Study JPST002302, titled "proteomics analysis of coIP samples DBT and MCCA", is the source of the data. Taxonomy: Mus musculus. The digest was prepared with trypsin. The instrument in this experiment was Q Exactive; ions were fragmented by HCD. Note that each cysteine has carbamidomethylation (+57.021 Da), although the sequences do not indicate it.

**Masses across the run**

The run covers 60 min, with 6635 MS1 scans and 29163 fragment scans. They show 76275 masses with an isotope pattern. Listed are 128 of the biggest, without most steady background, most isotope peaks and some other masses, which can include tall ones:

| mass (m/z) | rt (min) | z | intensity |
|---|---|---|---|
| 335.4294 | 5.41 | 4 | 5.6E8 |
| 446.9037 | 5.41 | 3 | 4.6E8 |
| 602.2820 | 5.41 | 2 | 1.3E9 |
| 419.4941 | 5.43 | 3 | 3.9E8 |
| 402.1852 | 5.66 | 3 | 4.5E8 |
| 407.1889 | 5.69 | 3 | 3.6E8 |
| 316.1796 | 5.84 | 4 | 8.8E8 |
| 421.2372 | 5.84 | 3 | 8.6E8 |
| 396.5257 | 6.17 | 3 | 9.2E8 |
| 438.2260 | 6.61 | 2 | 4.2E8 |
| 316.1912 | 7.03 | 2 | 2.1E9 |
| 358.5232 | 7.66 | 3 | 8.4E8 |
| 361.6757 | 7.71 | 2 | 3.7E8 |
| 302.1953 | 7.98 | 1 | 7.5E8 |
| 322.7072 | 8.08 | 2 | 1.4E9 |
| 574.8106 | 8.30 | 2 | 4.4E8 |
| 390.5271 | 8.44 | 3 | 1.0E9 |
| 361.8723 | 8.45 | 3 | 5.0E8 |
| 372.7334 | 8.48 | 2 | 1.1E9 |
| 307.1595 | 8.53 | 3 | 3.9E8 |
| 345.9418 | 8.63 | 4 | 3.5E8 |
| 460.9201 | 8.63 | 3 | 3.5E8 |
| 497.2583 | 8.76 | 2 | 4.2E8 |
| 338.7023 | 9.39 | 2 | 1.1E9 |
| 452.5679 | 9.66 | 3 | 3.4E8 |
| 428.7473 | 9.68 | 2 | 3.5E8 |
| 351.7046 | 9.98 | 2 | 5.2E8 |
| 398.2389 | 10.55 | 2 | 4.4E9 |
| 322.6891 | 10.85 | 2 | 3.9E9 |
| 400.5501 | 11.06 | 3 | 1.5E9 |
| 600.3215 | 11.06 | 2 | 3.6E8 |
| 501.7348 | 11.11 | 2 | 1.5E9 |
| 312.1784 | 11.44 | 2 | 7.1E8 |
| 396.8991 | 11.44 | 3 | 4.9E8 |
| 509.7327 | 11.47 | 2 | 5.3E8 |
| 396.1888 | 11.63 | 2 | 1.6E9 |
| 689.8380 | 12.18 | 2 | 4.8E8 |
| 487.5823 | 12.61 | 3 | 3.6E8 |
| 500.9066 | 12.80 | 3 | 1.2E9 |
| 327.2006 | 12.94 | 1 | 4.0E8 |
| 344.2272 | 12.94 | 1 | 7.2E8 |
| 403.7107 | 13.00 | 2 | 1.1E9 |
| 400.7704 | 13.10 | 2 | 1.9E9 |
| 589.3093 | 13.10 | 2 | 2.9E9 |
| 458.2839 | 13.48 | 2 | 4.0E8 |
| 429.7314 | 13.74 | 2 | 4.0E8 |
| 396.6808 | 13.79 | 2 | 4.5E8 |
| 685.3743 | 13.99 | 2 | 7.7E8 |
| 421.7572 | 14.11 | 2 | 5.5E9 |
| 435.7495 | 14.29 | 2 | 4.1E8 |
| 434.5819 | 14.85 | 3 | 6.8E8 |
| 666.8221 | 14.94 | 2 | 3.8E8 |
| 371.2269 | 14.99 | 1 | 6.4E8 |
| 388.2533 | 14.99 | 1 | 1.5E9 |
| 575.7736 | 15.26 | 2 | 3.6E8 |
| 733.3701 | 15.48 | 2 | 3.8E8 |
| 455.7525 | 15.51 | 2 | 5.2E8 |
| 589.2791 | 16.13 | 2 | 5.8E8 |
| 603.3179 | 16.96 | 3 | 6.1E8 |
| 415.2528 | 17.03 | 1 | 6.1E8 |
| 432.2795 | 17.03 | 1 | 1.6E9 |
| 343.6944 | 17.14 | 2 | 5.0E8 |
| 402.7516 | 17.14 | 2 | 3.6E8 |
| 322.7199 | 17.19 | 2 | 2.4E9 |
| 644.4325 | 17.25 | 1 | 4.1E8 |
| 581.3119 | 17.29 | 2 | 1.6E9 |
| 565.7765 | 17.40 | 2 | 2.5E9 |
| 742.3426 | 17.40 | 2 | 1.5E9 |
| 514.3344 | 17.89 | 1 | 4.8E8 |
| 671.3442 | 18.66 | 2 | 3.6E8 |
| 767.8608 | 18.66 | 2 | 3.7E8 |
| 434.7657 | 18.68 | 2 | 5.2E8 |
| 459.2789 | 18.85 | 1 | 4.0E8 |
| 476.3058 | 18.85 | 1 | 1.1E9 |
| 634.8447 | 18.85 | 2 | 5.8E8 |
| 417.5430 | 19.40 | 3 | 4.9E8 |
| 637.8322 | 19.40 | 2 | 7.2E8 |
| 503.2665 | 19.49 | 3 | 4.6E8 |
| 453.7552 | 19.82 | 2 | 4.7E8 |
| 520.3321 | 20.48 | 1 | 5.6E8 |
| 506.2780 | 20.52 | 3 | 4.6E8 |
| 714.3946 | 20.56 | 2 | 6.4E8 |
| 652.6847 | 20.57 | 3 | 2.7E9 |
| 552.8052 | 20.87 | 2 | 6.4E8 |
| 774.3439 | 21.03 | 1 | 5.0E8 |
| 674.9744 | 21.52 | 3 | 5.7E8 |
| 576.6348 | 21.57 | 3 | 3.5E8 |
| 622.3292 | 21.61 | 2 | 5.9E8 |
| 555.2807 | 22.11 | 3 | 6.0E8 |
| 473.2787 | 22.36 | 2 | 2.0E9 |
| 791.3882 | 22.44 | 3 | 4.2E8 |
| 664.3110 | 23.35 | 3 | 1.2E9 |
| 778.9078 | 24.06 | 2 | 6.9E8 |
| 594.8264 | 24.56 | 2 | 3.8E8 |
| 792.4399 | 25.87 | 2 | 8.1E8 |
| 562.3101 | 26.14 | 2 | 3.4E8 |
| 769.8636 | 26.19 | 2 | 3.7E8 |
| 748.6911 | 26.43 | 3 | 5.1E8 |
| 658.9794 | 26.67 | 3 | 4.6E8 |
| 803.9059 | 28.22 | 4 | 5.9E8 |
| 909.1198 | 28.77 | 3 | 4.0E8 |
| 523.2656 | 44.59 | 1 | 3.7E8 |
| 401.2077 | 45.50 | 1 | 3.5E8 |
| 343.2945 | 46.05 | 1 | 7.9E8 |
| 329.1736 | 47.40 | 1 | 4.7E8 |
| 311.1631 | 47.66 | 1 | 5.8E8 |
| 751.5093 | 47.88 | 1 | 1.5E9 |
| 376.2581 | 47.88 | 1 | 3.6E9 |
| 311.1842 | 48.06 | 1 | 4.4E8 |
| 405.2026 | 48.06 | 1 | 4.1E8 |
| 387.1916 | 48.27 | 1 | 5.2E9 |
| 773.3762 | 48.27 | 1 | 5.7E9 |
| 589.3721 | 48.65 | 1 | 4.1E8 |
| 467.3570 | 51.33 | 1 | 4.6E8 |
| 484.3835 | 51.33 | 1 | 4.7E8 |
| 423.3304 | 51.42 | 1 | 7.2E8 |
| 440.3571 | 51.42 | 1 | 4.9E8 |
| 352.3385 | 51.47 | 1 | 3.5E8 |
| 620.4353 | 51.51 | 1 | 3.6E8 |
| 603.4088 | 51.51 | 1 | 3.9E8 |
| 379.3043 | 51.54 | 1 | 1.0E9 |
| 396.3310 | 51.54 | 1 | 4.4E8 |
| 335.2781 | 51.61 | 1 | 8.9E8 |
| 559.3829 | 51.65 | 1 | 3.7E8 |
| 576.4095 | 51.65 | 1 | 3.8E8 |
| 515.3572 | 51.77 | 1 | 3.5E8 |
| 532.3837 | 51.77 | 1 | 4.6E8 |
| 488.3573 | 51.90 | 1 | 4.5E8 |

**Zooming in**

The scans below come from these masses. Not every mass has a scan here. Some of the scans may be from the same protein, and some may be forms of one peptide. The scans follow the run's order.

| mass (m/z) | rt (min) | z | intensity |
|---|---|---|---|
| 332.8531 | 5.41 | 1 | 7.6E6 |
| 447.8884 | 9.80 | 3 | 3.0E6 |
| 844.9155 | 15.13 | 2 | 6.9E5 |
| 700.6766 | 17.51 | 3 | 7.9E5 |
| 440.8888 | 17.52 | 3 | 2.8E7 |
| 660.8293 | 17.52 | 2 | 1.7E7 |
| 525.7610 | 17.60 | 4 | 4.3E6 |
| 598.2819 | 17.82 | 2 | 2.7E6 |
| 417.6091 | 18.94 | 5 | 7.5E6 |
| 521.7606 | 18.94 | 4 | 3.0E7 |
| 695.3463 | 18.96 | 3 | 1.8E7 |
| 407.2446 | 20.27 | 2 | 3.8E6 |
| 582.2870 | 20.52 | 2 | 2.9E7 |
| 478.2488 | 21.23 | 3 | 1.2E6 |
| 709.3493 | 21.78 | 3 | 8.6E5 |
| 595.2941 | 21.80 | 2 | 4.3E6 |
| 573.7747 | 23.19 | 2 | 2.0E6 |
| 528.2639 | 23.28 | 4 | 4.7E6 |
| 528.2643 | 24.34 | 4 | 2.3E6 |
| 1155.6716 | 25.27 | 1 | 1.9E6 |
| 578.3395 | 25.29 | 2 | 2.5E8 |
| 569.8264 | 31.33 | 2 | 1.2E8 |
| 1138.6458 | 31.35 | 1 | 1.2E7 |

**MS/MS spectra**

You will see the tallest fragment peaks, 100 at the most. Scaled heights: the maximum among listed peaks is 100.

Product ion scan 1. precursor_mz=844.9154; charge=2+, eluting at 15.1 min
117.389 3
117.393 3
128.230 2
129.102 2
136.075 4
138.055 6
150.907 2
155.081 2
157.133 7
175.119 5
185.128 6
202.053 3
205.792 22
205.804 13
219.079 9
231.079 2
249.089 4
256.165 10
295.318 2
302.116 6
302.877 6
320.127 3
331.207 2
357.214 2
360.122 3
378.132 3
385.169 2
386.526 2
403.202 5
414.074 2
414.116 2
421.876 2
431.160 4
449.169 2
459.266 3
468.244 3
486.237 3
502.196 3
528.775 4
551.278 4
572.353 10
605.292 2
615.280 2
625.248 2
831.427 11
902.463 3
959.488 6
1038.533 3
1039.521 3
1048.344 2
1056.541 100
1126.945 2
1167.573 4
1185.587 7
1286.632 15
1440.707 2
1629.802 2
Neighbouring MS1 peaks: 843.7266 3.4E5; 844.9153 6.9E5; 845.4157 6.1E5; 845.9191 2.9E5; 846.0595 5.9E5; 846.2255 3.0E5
What it could be:
- AIAM[+15.9949]TEPGAGSDLQGVR | high, 99%
Peak labels: 155.081 [PG internal], 157.133 [a2], 175.119 [y1], 185.128 [b2], 219.079 [AM[+15.9949] internal], 231.079 [M[+15.9949]T-18 internal], 249.089 [M[+15.9949]T internal], 256.165 [b3], 302.116 [AM[+15.9949]T-18 internal], 320.127 [AM[+15.9949]T internal], 331.207 [y3], 360.122 [M[+15.9949]TE-18 internal], 378.132 [M[+15.9949]TE internal], 385.169 [TEPG internal], 403.202 [b4], 449.169 [AM[+15.9949]TE internal], 459.266 [y4], 486.237 [b5-18], 528.775 [y11^2+], 572.353 [y5], 615.280 [b6-18], 831.427 [y8], 902.463 [y9], 959.488 [y10], 1038.533 [y11-18], 1039.521 [y11-17], 1056.541 [y11], 1167.573 [y12-18], 1185.587 [y12], 1286.632 [y13], 1440.707 [y15-64]

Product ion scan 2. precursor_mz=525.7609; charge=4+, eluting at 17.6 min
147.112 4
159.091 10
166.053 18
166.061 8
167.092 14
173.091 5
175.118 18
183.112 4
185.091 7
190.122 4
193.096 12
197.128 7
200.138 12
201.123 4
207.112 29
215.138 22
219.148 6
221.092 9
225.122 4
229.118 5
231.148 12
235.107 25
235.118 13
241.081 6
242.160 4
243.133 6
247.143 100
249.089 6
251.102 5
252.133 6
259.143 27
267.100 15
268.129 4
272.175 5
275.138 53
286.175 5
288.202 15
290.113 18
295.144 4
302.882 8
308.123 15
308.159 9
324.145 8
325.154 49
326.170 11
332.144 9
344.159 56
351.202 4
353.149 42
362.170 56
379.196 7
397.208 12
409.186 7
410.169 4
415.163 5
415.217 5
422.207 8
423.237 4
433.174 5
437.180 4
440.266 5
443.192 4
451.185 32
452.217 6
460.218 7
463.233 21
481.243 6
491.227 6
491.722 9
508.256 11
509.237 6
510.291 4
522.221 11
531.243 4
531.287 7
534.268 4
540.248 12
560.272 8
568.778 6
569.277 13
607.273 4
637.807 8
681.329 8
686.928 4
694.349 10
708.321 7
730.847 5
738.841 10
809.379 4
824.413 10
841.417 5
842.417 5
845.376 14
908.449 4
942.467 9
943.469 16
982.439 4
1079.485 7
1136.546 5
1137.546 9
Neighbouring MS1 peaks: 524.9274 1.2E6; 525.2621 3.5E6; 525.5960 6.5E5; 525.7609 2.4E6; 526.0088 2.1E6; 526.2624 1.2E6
What it could be:
- KFFQEEVIPHHTEW[+15.9949]EK | low, 40%
Peak labels: 147.112 [y1], 159.091 [imm W], 259.143 [b2-17], 423.237 [b3], 460.218 [y3-18], 491.722 [y7^2+], 531.243 [y8-18^2+], 534.268 [b4-17], 540.248 [y8^2+], 607.273 [y4], 637.807 [y10-17^2+], 708.321 [y5], 809.379 [b6], 845.376 [y6], 908.449 [b7], 982.439 [y7], 1079.485 [y8]

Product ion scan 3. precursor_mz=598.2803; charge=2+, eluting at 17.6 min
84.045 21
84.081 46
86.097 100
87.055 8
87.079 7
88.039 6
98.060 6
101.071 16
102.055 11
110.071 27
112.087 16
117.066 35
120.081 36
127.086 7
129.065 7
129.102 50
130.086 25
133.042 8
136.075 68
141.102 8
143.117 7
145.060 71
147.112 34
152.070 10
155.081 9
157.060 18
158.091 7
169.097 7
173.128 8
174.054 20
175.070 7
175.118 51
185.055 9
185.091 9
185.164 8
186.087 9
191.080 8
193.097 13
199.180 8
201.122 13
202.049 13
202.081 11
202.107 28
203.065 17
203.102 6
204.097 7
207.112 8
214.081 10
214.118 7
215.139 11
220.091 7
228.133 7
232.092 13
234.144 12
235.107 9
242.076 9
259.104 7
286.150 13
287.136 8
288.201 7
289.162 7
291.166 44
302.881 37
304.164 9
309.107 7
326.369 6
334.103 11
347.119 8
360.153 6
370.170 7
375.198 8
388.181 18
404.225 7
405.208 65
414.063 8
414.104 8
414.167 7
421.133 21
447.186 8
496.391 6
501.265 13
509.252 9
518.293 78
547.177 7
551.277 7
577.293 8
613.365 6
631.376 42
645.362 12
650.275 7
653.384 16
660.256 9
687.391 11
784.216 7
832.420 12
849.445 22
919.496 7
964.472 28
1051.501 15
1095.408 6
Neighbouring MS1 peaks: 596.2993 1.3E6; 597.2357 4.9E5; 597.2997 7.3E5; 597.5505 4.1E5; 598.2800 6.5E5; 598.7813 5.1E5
What it could be:
- SGSDW[+31.9898]ILNGSK | fairly high, 90%
Peak labels: 84.081 [imm K-17], 86.097 [imm L/I], 87.055 [imm N], 88.039 [imm D], 117.066 [a2], 129.102 [y1-18], 130.086 [y1-17], 145.060 [b2], 147.112 [y1], 175.070 [SD-28 internal], 185.055 [SD-18 internal], 203.065 [SD internal], 204.097 [a3], 214.081 [b3-18], 228.133 [LN internal], 232.092 [b3], 234.144 [y2], 259.104 [NGS internal], 291.166 [y3], 334.103 [DW[+31.9898] internal], 347.119 [b4], 388.181 [y4-17], 405.208 [y4], 421.133 [SDW[+31.9898] internal], 447.186 [DW[+31.9898]I internal], 501.265 [y5-17], 518.293 [y5], 547.177 [b5-18], 613.365 [y6-18], 631.376 [y6], 660.256 [b6-18], 832.420 [y7-17], 849.445 [y7], 964.472 [y8], 1051.501 [y9]

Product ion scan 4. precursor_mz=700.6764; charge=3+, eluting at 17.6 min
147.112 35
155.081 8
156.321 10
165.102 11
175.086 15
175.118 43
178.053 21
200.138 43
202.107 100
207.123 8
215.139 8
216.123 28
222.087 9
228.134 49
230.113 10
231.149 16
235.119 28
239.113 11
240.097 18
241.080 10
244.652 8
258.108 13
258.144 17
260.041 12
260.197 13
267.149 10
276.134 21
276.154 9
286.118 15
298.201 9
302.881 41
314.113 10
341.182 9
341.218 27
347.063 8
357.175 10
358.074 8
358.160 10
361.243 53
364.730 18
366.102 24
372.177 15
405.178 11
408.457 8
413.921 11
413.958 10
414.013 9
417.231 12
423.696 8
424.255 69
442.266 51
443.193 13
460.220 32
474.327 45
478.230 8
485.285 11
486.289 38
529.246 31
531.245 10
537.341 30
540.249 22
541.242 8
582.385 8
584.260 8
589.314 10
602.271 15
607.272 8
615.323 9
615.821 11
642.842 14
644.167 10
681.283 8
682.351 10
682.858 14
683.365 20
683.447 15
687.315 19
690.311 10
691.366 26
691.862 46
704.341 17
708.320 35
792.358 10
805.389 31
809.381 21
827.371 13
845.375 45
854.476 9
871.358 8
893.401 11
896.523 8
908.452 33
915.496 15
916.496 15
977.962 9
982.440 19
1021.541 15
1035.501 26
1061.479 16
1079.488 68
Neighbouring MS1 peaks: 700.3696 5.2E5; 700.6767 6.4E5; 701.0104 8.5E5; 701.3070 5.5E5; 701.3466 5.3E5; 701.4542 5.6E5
What it could be:
- KFFQEEVIPHHTEW[+15.9949]EK | medium, 75%
Peak labels: 147.112 [y1], 258.144 [y2-18], 267.149 [b4-18^2+], 276.154 [y2], 358.160 [EEV internal], 372.177 [PHH internal], 405.178 [FQE internal], 460.220 [y3-18], 478.230 [y3], 531.245 [y8-18^2+], 540.249 [y8^2+], 602.271 [PHHTE internal], 607.272 [y4], 690.311 [y5-18], 708.320 [y5], 792.358 [b6-17], 809.381 [b6], 827.371 [y6-18], 845.375 [y6], 908.452 [b7], 977.962 [y15-17^2+], 982.440 [y7], 1021.541 [b8], 1061.479 [y8-18], 1079.488 [y8]

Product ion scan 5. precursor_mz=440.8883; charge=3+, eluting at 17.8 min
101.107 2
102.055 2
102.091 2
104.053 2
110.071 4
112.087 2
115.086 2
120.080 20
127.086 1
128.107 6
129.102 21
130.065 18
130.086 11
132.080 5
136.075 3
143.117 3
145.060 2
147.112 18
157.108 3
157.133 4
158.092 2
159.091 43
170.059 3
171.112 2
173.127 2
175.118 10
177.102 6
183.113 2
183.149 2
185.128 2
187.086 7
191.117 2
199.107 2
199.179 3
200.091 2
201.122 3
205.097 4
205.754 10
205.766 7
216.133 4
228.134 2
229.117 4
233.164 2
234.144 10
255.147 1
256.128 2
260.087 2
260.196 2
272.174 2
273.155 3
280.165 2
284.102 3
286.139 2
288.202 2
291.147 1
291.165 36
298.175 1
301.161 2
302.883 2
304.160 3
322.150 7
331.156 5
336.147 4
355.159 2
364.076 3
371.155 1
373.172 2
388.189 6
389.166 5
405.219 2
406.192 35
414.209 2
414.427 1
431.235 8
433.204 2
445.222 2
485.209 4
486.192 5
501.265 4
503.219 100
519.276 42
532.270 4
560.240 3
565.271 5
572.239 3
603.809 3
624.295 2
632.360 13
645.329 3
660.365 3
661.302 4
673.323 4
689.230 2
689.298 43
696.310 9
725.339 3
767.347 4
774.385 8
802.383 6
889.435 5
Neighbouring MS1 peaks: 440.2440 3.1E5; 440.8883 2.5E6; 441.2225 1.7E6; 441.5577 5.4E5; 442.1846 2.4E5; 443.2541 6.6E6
Relative to scan 3, the neutral mass is about 125.10 Da heavier. Recurring here: that scan's y1, y2 and y3.
What it could be:
- RSGSDWILN[+0.9840]GSK | high, 99%
Peak labels: 101.107 [imm K], 112.087 [imm R-17], 129.102 [y1-18], 130.086 [y1-17], 145.060 [SG internal], 147.112 [y1], 159.091 [imm W], 201.122 [LN[+0.9840]-28 internal], 216.133 [y2-18], 229.117 [LN[+0.9840] internal], 234.144 [y2], 260.087 [GSD internal], 273.155 [y3-18], 286.139 [LN[+0.9840]G internal], 291.165 [y3], 301.161 [b3], 336.147 [b6-18^2+], 373.172 [LN[+0.9840]GS internal], 388.189 [b4], 389.166 [y4-17], 406.192 [y4], 485.209 [b5-18], 486.192 [b5-17], 501.265 [y5-18], 503.219 [b5], 519.276 [y5], 632.360 [y6], 661.302 [a6], 689.298 [b6], 774.385 [a7], 802.383 [b7]

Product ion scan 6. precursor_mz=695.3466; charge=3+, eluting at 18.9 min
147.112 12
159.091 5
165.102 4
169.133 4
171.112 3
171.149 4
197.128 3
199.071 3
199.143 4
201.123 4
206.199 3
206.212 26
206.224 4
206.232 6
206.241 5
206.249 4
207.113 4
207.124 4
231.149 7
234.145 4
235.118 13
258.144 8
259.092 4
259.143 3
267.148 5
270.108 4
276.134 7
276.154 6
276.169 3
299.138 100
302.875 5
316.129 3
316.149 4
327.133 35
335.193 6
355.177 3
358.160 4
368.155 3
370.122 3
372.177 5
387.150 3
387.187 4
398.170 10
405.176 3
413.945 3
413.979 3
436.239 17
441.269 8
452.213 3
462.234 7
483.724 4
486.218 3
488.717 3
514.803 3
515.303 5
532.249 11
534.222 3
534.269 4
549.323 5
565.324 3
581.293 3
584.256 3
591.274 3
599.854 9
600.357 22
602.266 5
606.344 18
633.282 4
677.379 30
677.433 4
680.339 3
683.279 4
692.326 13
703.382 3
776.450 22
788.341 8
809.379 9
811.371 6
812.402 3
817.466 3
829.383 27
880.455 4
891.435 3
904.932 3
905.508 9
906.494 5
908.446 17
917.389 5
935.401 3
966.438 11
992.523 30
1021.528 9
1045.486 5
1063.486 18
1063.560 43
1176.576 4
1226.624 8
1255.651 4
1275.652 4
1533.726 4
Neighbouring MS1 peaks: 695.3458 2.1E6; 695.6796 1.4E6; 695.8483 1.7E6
What it could be:
- KFFQEEVIPHHTEWEK | high, 99%
Peak labels: 147.112 [y1], 159.091 [imm W], 258.144 [y2-18], 259.143 [b2-17], 267.148 [b4-18^2+], 276.154 [y2], 276.169 [b2], 358.160 [EEV internal], 368.155 [HTE internal], 372.177 [PHH internal], 387.150 [QEE internal], 405.176 [FQE internal], 462.234 [y3], 483.724 [y7^2+], 486.218 [QEEV internal], 532.249 [y8^2+], 534.269 [b4-17], 591.274 [y4], 602.266 [PHHTE internal], 680.339 [b5], 692.326 [y5], 788.341 [PHHTEW internal], 809.379 [b6], 811.371 [y6-18], 829.383 [y6], 880.455 [a7], 904.932 [b14^2+], 908.446 [b7], 966.438 [y7], 1021.528 [b8], 1045.486 [y8-18], 1063.486 [y8], 1176.576 [y9], 1255.651 [b10], 1275.652 [y10], 1533.726 [y12]

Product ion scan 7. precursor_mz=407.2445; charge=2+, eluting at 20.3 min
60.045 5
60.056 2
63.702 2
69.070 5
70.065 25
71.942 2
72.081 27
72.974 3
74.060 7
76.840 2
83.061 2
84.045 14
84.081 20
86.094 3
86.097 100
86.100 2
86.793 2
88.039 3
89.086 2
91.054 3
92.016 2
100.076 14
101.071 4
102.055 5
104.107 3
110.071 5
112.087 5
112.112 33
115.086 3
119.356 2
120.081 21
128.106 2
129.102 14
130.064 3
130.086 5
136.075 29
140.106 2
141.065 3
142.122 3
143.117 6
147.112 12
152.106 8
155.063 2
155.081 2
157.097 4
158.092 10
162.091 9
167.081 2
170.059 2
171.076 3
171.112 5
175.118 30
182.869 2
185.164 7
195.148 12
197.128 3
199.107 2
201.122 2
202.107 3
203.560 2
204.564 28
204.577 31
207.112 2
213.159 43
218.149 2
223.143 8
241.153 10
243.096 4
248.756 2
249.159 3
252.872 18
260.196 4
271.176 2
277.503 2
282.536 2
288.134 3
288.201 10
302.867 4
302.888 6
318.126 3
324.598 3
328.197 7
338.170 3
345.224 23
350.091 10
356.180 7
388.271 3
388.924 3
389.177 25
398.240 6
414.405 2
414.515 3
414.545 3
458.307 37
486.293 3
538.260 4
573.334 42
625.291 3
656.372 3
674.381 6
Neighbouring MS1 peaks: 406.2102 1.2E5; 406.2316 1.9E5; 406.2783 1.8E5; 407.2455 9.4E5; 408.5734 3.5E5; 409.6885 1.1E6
What it could be:
- [+26.0157]-LTDIGIR | fairly high, 90%
Peak labels: 74.060 [imm T], 86.097 [imm L/I], 88.039 [imm D], 112.087 [imm R-17], 112.112 [a1], 140.106 [b1], 143.117 [IG-28 internal], 158.092 [y1-17], 171.112 [IG internal], 175.118 [y1], 213.159 [a2], 223.143 [b2-18], 241.153 [b2], 271.176 [y2-17], 288.201 [y2], 328.197 [y3-17], 338.170 [b3-18], 345.224 [y3], 356.180 [b3], 398.240 [p-18^2+], 458.307 [y4], 573.334 [y5], 656.372 [y6-18], 674.381 [y6]

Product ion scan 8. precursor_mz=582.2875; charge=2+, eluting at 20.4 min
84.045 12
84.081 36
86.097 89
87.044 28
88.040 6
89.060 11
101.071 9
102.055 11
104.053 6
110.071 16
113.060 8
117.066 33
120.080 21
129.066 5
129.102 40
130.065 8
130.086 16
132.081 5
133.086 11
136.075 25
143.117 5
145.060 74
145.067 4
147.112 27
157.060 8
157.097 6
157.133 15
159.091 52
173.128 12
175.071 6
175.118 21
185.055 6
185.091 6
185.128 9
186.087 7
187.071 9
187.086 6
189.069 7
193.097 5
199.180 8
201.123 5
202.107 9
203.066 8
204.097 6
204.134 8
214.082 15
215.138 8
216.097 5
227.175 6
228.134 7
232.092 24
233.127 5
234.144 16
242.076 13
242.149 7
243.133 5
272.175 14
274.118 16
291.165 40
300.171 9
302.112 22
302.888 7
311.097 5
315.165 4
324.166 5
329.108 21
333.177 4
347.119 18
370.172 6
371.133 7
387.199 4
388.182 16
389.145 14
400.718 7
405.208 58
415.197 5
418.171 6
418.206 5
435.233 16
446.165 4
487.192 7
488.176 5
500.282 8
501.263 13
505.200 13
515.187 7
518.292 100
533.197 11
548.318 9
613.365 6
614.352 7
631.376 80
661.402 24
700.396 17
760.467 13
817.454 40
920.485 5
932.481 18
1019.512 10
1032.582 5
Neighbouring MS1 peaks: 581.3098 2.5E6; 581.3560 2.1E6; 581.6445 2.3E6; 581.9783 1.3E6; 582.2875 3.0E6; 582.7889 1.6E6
Against scan 3, this peptide measures about 31.99 Da lighter. The peaks in common include scan 3's b3, b4, y1, y2, y3, y4, y5 and y6. Shifted by that mass: that scan's y7 to 817.454, y8 to 932.481, y9 to 1019.512.
What it could be:
- SGSDWILNGSK | high, 99%
Peak labels: 84.081 [imm K-17], 86.097 [imm L/I], 88.040 [imm D], 117.066 [a2], 129.102 [y1-18], 130.086 [y1-17], 145.060 [b2], 147.112 [y1], 159.091 [imm W], 175.071 [SD-28 internal], 185.055 [SD-18 internal], 199.180 [IL-28 internal], 203.066 [SD internal], 204.097 [a3], 214.082 [b3-18], 227.175 [IL internal], 228.134 [LN internal], 232.092 [b3], 234.144 [y2], 272.175 [WI-28 internal], 274.118 [DW-28 internal], 291.165 [y3], 300.171 [WI internal], 302.112 [DW internal], 329.108 [b4-18], 347.119 [b4], 371.133 [SDW-18 internal], 387.199 [y4-18], 388.182 [y4-17], 389.145 [SDW internal], 400.718 [y7-17^2+], 405.208 [y4], 415.197 [DWI internal], 446.165 [GSDW internal], 500.282 [y5-18], 501.263 [y5-17], 505.200 [a5], 515.187 [b5-18], 518.292 [y5], 533.197 [b5], 613.365 [y6-18], 614.352 [y6-17], 631.376 [y6], 817.454 [y7], 932.481 [y8], 1019.512 [y9]

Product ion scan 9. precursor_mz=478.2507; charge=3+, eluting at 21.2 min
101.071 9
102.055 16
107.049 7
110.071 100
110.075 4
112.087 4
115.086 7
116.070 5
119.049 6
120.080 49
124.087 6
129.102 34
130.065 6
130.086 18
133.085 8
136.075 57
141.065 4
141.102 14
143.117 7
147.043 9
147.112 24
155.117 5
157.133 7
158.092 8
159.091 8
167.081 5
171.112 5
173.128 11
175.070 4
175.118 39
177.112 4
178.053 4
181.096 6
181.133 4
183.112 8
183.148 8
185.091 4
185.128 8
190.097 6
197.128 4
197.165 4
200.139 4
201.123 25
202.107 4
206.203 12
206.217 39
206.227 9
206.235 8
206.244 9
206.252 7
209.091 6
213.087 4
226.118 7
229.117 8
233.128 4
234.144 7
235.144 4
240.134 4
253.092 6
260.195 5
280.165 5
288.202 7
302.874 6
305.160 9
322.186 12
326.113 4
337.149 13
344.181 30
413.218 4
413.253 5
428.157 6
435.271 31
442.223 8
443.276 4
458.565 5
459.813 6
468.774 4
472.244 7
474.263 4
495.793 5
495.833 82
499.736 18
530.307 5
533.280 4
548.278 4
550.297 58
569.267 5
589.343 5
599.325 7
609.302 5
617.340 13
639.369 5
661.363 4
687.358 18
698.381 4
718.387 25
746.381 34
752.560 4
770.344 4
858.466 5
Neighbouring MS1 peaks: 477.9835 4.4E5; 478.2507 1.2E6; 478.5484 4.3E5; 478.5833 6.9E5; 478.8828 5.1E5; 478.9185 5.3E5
What it could be:
- [+26.0157]-RIFSSEHDIFR | medium, 75%
Peak labels: 102.055 [imm E], 110.071 [imm H], 112.087 [imm R-17], 120.080 [imm F], 158.092 [y1-17], 175.118 [y1], 305.160 [y2-17], 322.186 [y2], 344.181 [y5^2+], 435.271 [y3], 442.223 [b7^2+], 443.276 [b3], 472.244 [p-18^3+], 499.736 [b8^2+], 530.307 [b4], 550.297 [y4], 569.267 [y9^2+], 589.343 [a5], 599.325 [b5-18], 617.340 [b5], 687.358 [y5], 718.387 [a6], 746.381 [b6]

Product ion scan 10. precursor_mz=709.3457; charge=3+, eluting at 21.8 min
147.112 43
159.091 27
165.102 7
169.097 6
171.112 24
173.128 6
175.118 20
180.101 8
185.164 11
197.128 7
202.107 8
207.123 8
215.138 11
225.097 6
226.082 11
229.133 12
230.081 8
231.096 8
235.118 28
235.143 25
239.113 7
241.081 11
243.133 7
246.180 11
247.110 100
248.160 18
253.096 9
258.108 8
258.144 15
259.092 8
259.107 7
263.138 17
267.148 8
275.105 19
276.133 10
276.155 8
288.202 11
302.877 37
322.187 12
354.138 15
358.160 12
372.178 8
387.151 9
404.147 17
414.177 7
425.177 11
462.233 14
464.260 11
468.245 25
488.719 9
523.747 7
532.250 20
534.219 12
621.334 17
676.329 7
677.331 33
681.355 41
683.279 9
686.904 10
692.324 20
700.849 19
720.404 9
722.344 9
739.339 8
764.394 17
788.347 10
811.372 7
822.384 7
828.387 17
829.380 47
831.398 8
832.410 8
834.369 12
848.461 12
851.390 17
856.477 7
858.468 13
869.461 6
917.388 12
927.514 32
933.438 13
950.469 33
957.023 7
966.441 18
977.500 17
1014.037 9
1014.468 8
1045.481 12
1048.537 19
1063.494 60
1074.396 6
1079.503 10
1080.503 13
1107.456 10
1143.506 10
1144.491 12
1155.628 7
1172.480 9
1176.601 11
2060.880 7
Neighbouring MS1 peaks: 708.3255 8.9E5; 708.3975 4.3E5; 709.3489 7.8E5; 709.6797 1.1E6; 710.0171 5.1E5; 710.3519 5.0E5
Against scan 6, this peptide measures about 42.00 Da heavier. Recurring here: scan 6's y1, y2, y3, y5, y6, y7, y8 and y8^2+. Moved by the same mass: scan 6's b5 to 722.344, b6 to 851.390.
What it could be:
- [+42.0106]-KFFQEEVIPHHTEWEK | fairly high, 90%
Peak labels: 147.112 [y1], 159.091 [imm W], 171.112 [b1], 258.144 [y2-18], 276.155 [y2], 358.160 [EEV internal], 372.178 [PHH internal], 387.151 [QEE internal], 462.233 [y3], 532.250 [y8^2+], 534.219 [FQEE internal], 692.324 [y5], 722.344 [b5], 788.347 [PHHTEW internal], 811.372 [y6-18], 822.384 [y13-18^2+], 829.380 [y6], 831.398 [y13^2+], 834.369 [b6-17], 851.390 [b6], 933.438 [b7-17], 950.469 [b7], 966.441 [y7], 1045.481 [y8-18], 1063.494 [y8]

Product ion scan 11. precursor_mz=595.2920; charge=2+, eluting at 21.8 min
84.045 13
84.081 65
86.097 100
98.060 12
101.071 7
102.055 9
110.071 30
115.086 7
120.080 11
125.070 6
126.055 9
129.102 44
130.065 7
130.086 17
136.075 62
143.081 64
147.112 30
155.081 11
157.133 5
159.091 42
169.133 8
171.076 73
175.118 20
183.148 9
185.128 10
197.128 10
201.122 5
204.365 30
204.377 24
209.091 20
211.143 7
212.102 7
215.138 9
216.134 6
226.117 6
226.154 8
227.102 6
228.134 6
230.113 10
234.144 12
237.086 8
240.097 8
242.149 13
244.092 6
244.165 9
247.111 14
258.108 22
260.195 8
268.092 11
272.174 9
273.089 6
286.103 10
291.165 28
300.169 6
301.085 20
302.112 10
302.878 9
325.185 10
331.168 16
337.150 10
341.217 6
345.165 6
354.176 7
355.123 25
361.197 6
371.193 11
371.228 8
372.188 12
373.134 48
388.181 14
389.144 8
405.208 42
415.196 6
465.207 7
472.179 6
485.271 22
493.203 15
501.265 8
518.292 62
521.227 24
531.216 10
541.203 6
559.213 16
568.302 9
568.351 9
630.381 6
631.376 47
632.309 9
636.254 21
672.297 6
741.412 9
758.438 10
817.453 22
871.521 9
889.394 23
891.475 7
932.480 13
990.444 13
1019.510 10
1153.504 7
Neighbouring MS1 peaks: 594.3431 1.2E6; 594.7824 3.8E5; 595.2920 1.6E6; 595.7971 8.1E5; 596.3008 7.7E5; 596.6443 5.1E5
Relative to scan 8, the neutral mass is about 26.01 Da heavier. The peaks in common include that scan's y2, y3, y4, y5, y6, y7, y8 and y9. Shifted by that mass: that scan's b3 to 258.108, b4 to 373.134, b5 to 559.213.
What it could be:
- [+26.0157]-SGSDWILNGSK | fairly high, 85%
Peak labels: 84.081 [imm K-17], 86.097 [imm L/I], 129.102 [y1-18], 130.086 [y1-17], 143.081 [a2], 147.112 [y1], 159.091 [imm W], 171.076 [b2], 216.134 [y2-18], 228.134 [LN internal], 230.113 [a3], 234.144 [y2], 240.097 [b3-18], 258.108 [b3], 272.174 [WI-28 internal], 291.165 [y3], 300.169 [WI internal], 302.112 [DW internal], 341.217 [ILN internal], 355.123 [b4-18], 372.188 [LNGS internal], 373.134 [b4], 388.181 [y4-17], 389.144 [SDW internal], 405.208 [y4], 415.196 [DWI internal], 501.265 [y5-17], 518.292 [y5], 531.216 [a5], 541.203 [b5-18], 559.213 [b5], 631.376 [y6], 672.297 [b6], 817.453 [y7], 932.480 [y8], 1019.510 [y9]

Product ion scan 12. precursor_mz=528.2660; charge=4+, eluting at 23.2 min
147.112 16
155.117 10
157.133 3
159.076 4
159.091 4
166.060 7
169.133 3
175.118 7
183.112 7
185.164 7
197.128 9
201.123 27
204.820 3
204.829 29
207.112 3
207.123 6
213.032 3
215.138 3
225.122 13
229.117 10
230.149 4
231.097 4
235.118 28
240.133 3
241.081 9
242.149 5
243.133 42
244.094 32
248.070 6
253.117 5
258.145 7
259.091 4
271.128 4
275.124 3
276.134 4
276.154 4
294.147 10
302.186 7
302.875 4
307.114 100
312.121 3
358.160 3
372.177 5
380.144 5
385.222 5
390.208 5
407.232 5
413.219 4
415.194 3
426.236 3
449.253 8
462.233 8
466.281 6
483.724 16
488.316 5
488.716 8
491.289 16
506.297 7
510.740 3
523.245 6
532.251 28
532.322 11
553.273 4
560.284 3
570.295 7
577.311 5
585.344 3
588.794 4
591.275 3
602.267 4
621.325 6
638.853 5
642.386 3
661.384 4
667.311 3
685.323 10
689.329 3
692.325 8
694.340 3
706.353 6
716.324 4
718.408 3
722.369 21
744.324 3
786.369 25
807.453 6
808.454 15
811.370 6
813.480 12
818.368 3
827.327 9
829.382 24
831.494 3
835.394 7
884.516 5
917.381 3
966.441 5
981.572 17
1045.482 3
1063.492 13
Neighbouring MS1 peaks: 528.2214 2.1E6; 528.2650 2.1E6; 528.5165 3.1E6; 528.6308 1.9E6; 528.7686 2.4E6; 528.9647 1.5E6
Against scan 6, this peptide measures about 26.02 Da heavier. Recurring here: that scan's y3, y4, y5, y6, y7, y7^2+, y8 and y8^2+. Moved by the same mass: scan 6's b2 to 302.186, b5 to 706.353, b6 to 835.394.
What it could be:
- [+26.0157]-KFFQEEVIPHHTEWEK | fairly high, 90%
Peak labels: 147.112 [y1], 155.117 [b1], 159.091 [imm W], 258.145 [y2-18], 276.154 [y2], 302.186 [b2], 358.160 [EEV internal], 372.177 [PHH internal], 415.194 [y6^2+], 449.253 [b3], 462.233 [y3], 483.724 [y7^2+], 523.245 [y8-18^2+], 532.251 [y8^2+], 560.284 [b4-17], 577.311 [b4], 588.794 [y9^2+], 591.275 [y4], 602.267 [PHHTE internal], 689.329 [b5-17], 692.325 [y5], 694.340 [y11-17^2+], 706.353 [b5], 811.370 [y6-18], 818.368 [b6-17], 829.382 [y6], 835.394 [b6], 966.441 [y7], 1045.482 [y8-18], 1063.492 [y8]

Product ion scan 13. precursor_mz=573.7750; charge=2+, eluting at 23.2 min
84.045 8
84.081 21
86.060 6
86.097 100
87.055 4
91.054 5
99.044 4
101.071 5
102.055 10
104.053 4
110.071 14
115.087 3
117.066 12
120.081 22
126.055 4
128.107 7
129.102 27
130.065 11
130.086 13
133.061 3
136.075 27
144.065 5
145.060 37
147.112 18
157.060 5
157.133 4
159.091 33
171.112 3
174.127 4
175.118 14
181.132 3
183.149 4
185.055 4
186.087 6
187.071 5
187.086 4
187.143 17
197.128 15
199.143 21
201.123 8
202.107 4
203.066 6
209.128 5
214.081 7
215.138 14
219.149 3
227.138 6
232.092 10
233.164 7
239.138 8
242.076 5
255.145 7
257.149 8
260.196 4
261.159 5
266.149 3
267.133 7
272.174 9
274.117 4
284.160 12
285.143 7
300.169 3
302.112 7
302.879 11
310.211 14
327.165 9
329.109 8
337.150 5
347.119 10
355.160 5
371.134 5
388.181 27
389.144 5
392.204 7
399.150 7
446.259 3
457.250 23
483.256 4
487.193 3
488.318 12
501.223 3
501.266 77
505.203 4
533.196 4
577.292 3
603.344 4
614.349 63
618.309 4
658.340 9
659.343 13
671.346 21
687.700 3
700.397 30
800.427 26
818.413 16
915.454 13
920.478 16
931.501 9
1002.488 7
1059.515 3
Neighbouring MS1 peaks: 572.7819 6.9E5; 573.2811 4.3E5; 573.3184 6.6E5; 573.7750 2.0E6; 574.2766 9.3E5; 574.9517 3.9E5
Relative to scan 8, this peptide measures about 17.03 Da lighter. Shared peaks include scan 8's b2, b3, b4, b5 and y1. Shifted by that mass: that scan's y4 to 388.181, y5 to 501.266, y6 to 614.349, y7 to 800.427, y8 to 915.454.
What it could be:
- SGSDWILN[-17.0265]GSK | medium, 70%
Peak labels: 84.081 [imm K-17], 86.097 [imm L/I], 117.066 [a2], 129.102 [y1-18], 130.086 [y1-17], 145.060 [b2], 147.112 [y1], 159.091 [imm W], 185.055 [SD-18 internal], 203.066 [SD internal], 214.081 [b3-18], 232.092 [b3], 242.076 [N[-17.0265]GS internal], 272.174 [WI-28 internal], 274.117 [DW-28 internal], 300.169 [WI internal], 302.112 [DW internal], 329.109 [b4-18], 347.119 [b4], 355.160 [LN[-17.0265]GS internal], 371.134 [SDW-18 internal], 388.181 [y4], 389.144 [SDW internal], 392.204 [y7-17^2+], 483.256 [y5-18], 501.266 [y5], 505.203 [a5], 533.196 [b5], 614.349 [y6], 800.427 [y7], 915.454 [y8], 1002.488 [y9], 1059.515 [y10]

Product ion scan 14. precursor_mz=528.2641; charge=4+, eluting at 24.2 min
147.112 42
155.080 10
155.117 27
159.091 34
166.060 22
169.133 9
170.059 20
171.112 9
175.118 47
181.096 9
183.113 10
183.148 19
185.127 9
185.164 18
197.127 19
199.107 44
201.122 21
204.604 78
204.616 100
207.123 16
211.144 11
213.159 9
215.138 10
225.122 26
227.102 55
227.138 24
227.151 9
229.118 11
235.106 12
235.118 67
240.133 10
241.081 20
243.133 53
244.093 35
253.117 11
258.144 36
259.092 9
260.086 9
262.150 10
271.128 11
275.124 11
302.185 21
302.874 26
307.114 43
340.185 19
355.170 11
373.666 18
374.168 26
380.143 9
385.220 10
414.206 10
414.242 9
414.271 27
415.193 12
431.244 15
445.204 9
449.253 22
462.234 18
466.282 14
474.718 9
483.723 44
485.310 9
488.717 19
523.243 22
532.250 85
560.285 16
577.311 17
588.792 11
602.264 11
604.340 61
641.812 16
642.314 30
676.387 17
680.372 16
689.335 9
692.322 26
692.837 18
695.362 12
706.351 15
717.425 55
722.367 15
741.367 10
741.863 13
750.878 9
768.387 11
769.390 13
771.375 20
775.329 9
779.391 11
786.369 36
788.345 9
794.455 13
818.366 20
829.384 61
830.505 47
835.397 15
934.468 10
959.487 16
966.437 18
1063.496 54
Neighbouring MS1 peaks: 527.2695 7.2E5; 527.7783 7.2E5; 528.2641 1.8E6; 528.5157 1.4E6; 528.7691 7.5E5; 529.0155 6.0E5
Same precursor as scan 12. The peaks in common include scan 12's y5, y6, y6^2+, y7, y7^2+, y8, y8^2+ and y9^2+.
What it could be:
- [+26.0157]-KFFQEEVIPHHTEWEK | fairly high, 90%
Peak labels: 147.112 [y1], 155.117 [b1], 159.091 [imm W], 258.144 [y2-18], 302.185 [b2], 355.170 [y8^3+], 415.193 [y6^2+], 431.244 [b3-18], 445.204 [y3-17], 449.253 [b3], 462.234 [y3], 474.718 [y7-18^2+], 483.723 [y7^2+], 523.243 [y8-18^2+], 532.250 [y8^2+], 560.285 [b4-17], 577.311 [b4], 588.792 [y9^2+], 602.264 [PHHTE internal], 689.335 [b5-17], 692.322 [y5], 706.351 [b5], 788.345 [PHHTEW internal], 818.366 [b6-17], 829.384 [y6], 835.397 [b6], 934.468 [b7], 966.437 [y7], 1063.496 [y8]

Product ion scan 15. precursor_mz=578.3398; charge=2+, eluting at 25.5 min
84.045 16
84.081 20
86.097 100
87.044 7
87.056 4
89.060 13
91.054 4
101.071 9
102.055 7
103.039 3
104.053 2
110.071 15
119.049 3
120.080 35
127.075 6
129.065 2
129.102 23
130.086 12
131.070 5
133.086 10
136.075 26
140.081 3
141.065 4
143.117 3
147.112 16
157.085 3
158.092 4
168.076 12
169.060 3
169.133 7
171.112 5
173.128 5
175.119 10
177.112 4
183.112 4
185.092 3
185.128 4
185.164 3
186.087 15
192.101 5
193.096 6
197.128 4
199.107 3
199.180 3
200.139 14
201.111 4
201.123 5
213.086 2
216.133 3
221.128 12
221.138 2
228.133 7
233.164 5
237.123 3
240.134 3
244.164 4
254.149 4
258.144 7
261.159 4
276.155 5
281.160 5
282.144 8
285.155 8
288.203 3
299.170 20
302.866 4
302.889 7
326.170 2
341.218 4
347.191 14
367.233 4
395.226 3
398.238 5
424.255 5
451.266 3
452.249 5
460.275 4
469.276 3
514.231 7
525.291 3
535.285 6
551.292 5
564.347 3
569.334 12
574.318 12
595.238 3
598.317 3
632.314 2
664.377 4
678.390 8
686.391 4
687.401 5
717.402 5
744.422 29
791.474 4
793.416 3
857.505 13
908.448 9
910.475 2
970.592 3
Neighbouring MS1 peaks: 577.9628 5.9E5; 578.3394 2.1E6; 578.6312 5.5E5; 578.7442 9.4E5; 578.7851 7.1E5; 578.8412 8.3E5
What it could be:
- QGLLGINIAEK | high, 99%
Peak labels: 84.045 [imm E-18], 84.081 [imm K-17], 86.097 [imm L/I], 87.056 [imm N], 101.071 [a1], 102.055 [imm E], 129.102 [y1-18], 130.086 [y1-17], 143.117 [GL-28 internal], 147.112 [y1], 158.092 [a2], 168.076 [b2-18], 169.060 [b2-17], 171.112 [GL internal], 185.128 [IA internal], 186.087 [b2], 200.139 [IN-28 internal], 228.133 [IN internal], 258.144 [y2-18], 276.155 [y2], 281.160 [b3-18], 282.144 [b3-17], 285.155 [GIN internal], 299.170 [b3], 341.218 [INI internal], 347.191 [y3], 395.226 [b4-17], 398.238 [LGIN internal], 451.266 [b5-18], 452.249 [b5-17], 460.275 [y4], 469.276 [b5], 564.347 [b6-18], 569.334 [p-18^2+], 574.318 [y5], 678.390 [b7-18], 687.401 [y6], 744.422 [y7], 791.474 [b8-18], 857.505 [y8], 970.592 [y9]

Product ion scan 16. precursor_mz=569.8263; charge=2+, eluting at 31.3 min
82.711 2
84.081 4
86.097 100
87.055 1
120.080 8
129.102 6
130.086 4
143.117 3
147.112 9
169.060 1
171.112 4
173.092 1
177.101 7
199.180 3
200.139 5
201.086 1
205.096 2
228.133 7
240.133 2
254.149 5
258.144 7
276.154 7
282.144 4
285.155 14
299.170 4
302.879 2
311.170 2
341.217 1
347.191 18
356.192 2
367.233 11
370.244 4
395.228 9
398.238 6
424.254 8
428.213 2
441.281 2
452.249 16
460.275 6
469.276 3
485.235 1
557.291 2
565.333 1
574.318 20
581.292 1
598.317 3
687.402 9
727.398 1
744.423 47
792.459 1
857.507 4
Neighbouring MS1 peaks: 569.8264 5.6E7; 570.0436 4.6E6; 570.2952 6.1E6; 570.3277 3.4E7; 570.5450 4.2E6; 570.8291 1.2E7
Compared with scan 15, this peptide measures about 17.03 Da lighter. Shared peaks include that scan's y1, y2, y3, y4, y5, y6, y7 and y8. Shifted by that mass: that scan's b2 to 169.060, b3 to 282.144, b5 to 452.249.
What it could be:
- [-17.0265]-QGLLGINIAEK | high, 99%
Peak labels: 84.081 [imm K-17], 86.097 [imm L/I], 87.055 [imm N], 129.102 [y1-18], 130.086 [y1-17], 143.117 [GL-28 internal], 147.112 [y1], 169.060 [b2], 171.112 [GL internal], 173.092 [AE-28 internal], 200.139 [IN-28 internal], 201.086 [AE internal], 228.133 [IN internal], 254.149 [a3], 258.144 [y2-18], 276.154 [y2], 282.144 [b3], 285.155 [GIN internal], 299.170 [NIA internal], 341.217 [INI internal], 347.191 [y3], 367.233 [a4], 395.228 [b4], 398.238 [LGIN internal], 424.254 [a5], 428.213 [NIAE internal], 452.249 [b5], 460.275 [y4], 557.291 [y5-17], 565.333 [b6], 574.318 [y5], 687.402 [y6], 727.398 [y7-17], 744.423 [y7], 792.459 [b8], 857.507 [y8]

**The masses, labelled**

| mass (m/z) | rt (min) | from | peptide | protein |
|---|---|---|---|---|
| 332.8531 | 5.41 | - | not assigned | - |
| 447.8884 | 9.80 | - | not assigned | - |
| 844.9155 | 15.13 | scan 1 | AIAM[+15.9949]TEPGAGSDLQGVR | Acadl |
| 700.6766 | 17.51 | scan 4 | KFFQEEVIPHHTEW[+15.9949]EK (uncertain) | Acadl, if the peptide is right |
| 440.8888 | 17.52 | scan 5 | RSGSDWILN[+0.9840]GSK | Acadl |
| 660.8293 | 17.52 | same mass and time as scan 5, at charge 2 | RSGSDWILN[+0.9840]GSK | Acadl |
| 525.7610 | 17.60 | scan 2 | KFFQEEVIPHHTEW[+15.9949]EK (only a guess) | Acadl, if the peptide is right |
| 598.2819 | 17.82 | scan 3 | SGSDW[+31.9898]ILNGSK | Acadl |
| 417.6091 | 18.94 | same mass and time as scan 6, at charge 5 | KFFQEEVIPHHTEWEK | Acadl |
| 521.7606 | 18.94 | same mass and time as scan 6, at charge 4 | KFFQEEVIPHHTEWEK | Acadl |
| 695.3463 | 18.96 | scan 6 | KFFQEEVIPHHTEWEK | Acadl |
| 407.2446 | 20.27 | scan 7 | [+26.0157]-LTDIGIR | a variant or close relative of Acadl |
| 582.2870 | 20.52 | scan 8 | SGSDWILNGSK | Acadl |
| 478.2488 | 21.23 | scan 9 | [+26.0157]-RIFSSEHDIFR (uncertain) | Acadl, if the peptide is right |
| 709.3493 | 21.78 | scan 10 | [+42.0106]-KFFQEEVIPHHTEWEK | Acadl |
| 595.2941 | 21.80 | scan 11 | [+26.0157]-SGSDWILNGSK | Acadl |
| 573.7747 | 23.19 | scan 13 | SGSDWILN[-17.0265]GSK (uncertain) | Acadl, if the peptide is right |
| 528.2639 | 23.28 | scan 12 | [+26.0157]-KFFQEEVIPHHTEWEK | Acadl |
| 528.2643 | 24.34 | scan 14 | [+26.0157]-KFFQEEVIPHHTEWEK | Acadl |
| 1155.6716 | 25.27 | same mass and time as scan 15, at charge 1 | QGLLGINIAEK | Acadl |
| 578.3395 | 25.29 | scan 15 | QGLLGINIAEK | Acadl |
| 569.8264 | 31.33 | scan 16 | [-17.0265]-QGLLGINIAEK | Acadl |
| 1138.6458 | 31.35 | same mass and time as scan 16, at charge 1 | [-17.0265]-QGLLGINIAEK | Acadl |

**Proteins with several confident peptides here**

- Scans 1, 3, 5, 6, 7, 8, 10, 11, 12, 14, 15 and 16: 6 peptides of Long-chain specific acyl-CoA dehydrogenase, mitochondrial (Acadl, P51174) or of its close relatives. Scans 2, 4, 9 and 13 may belong here too.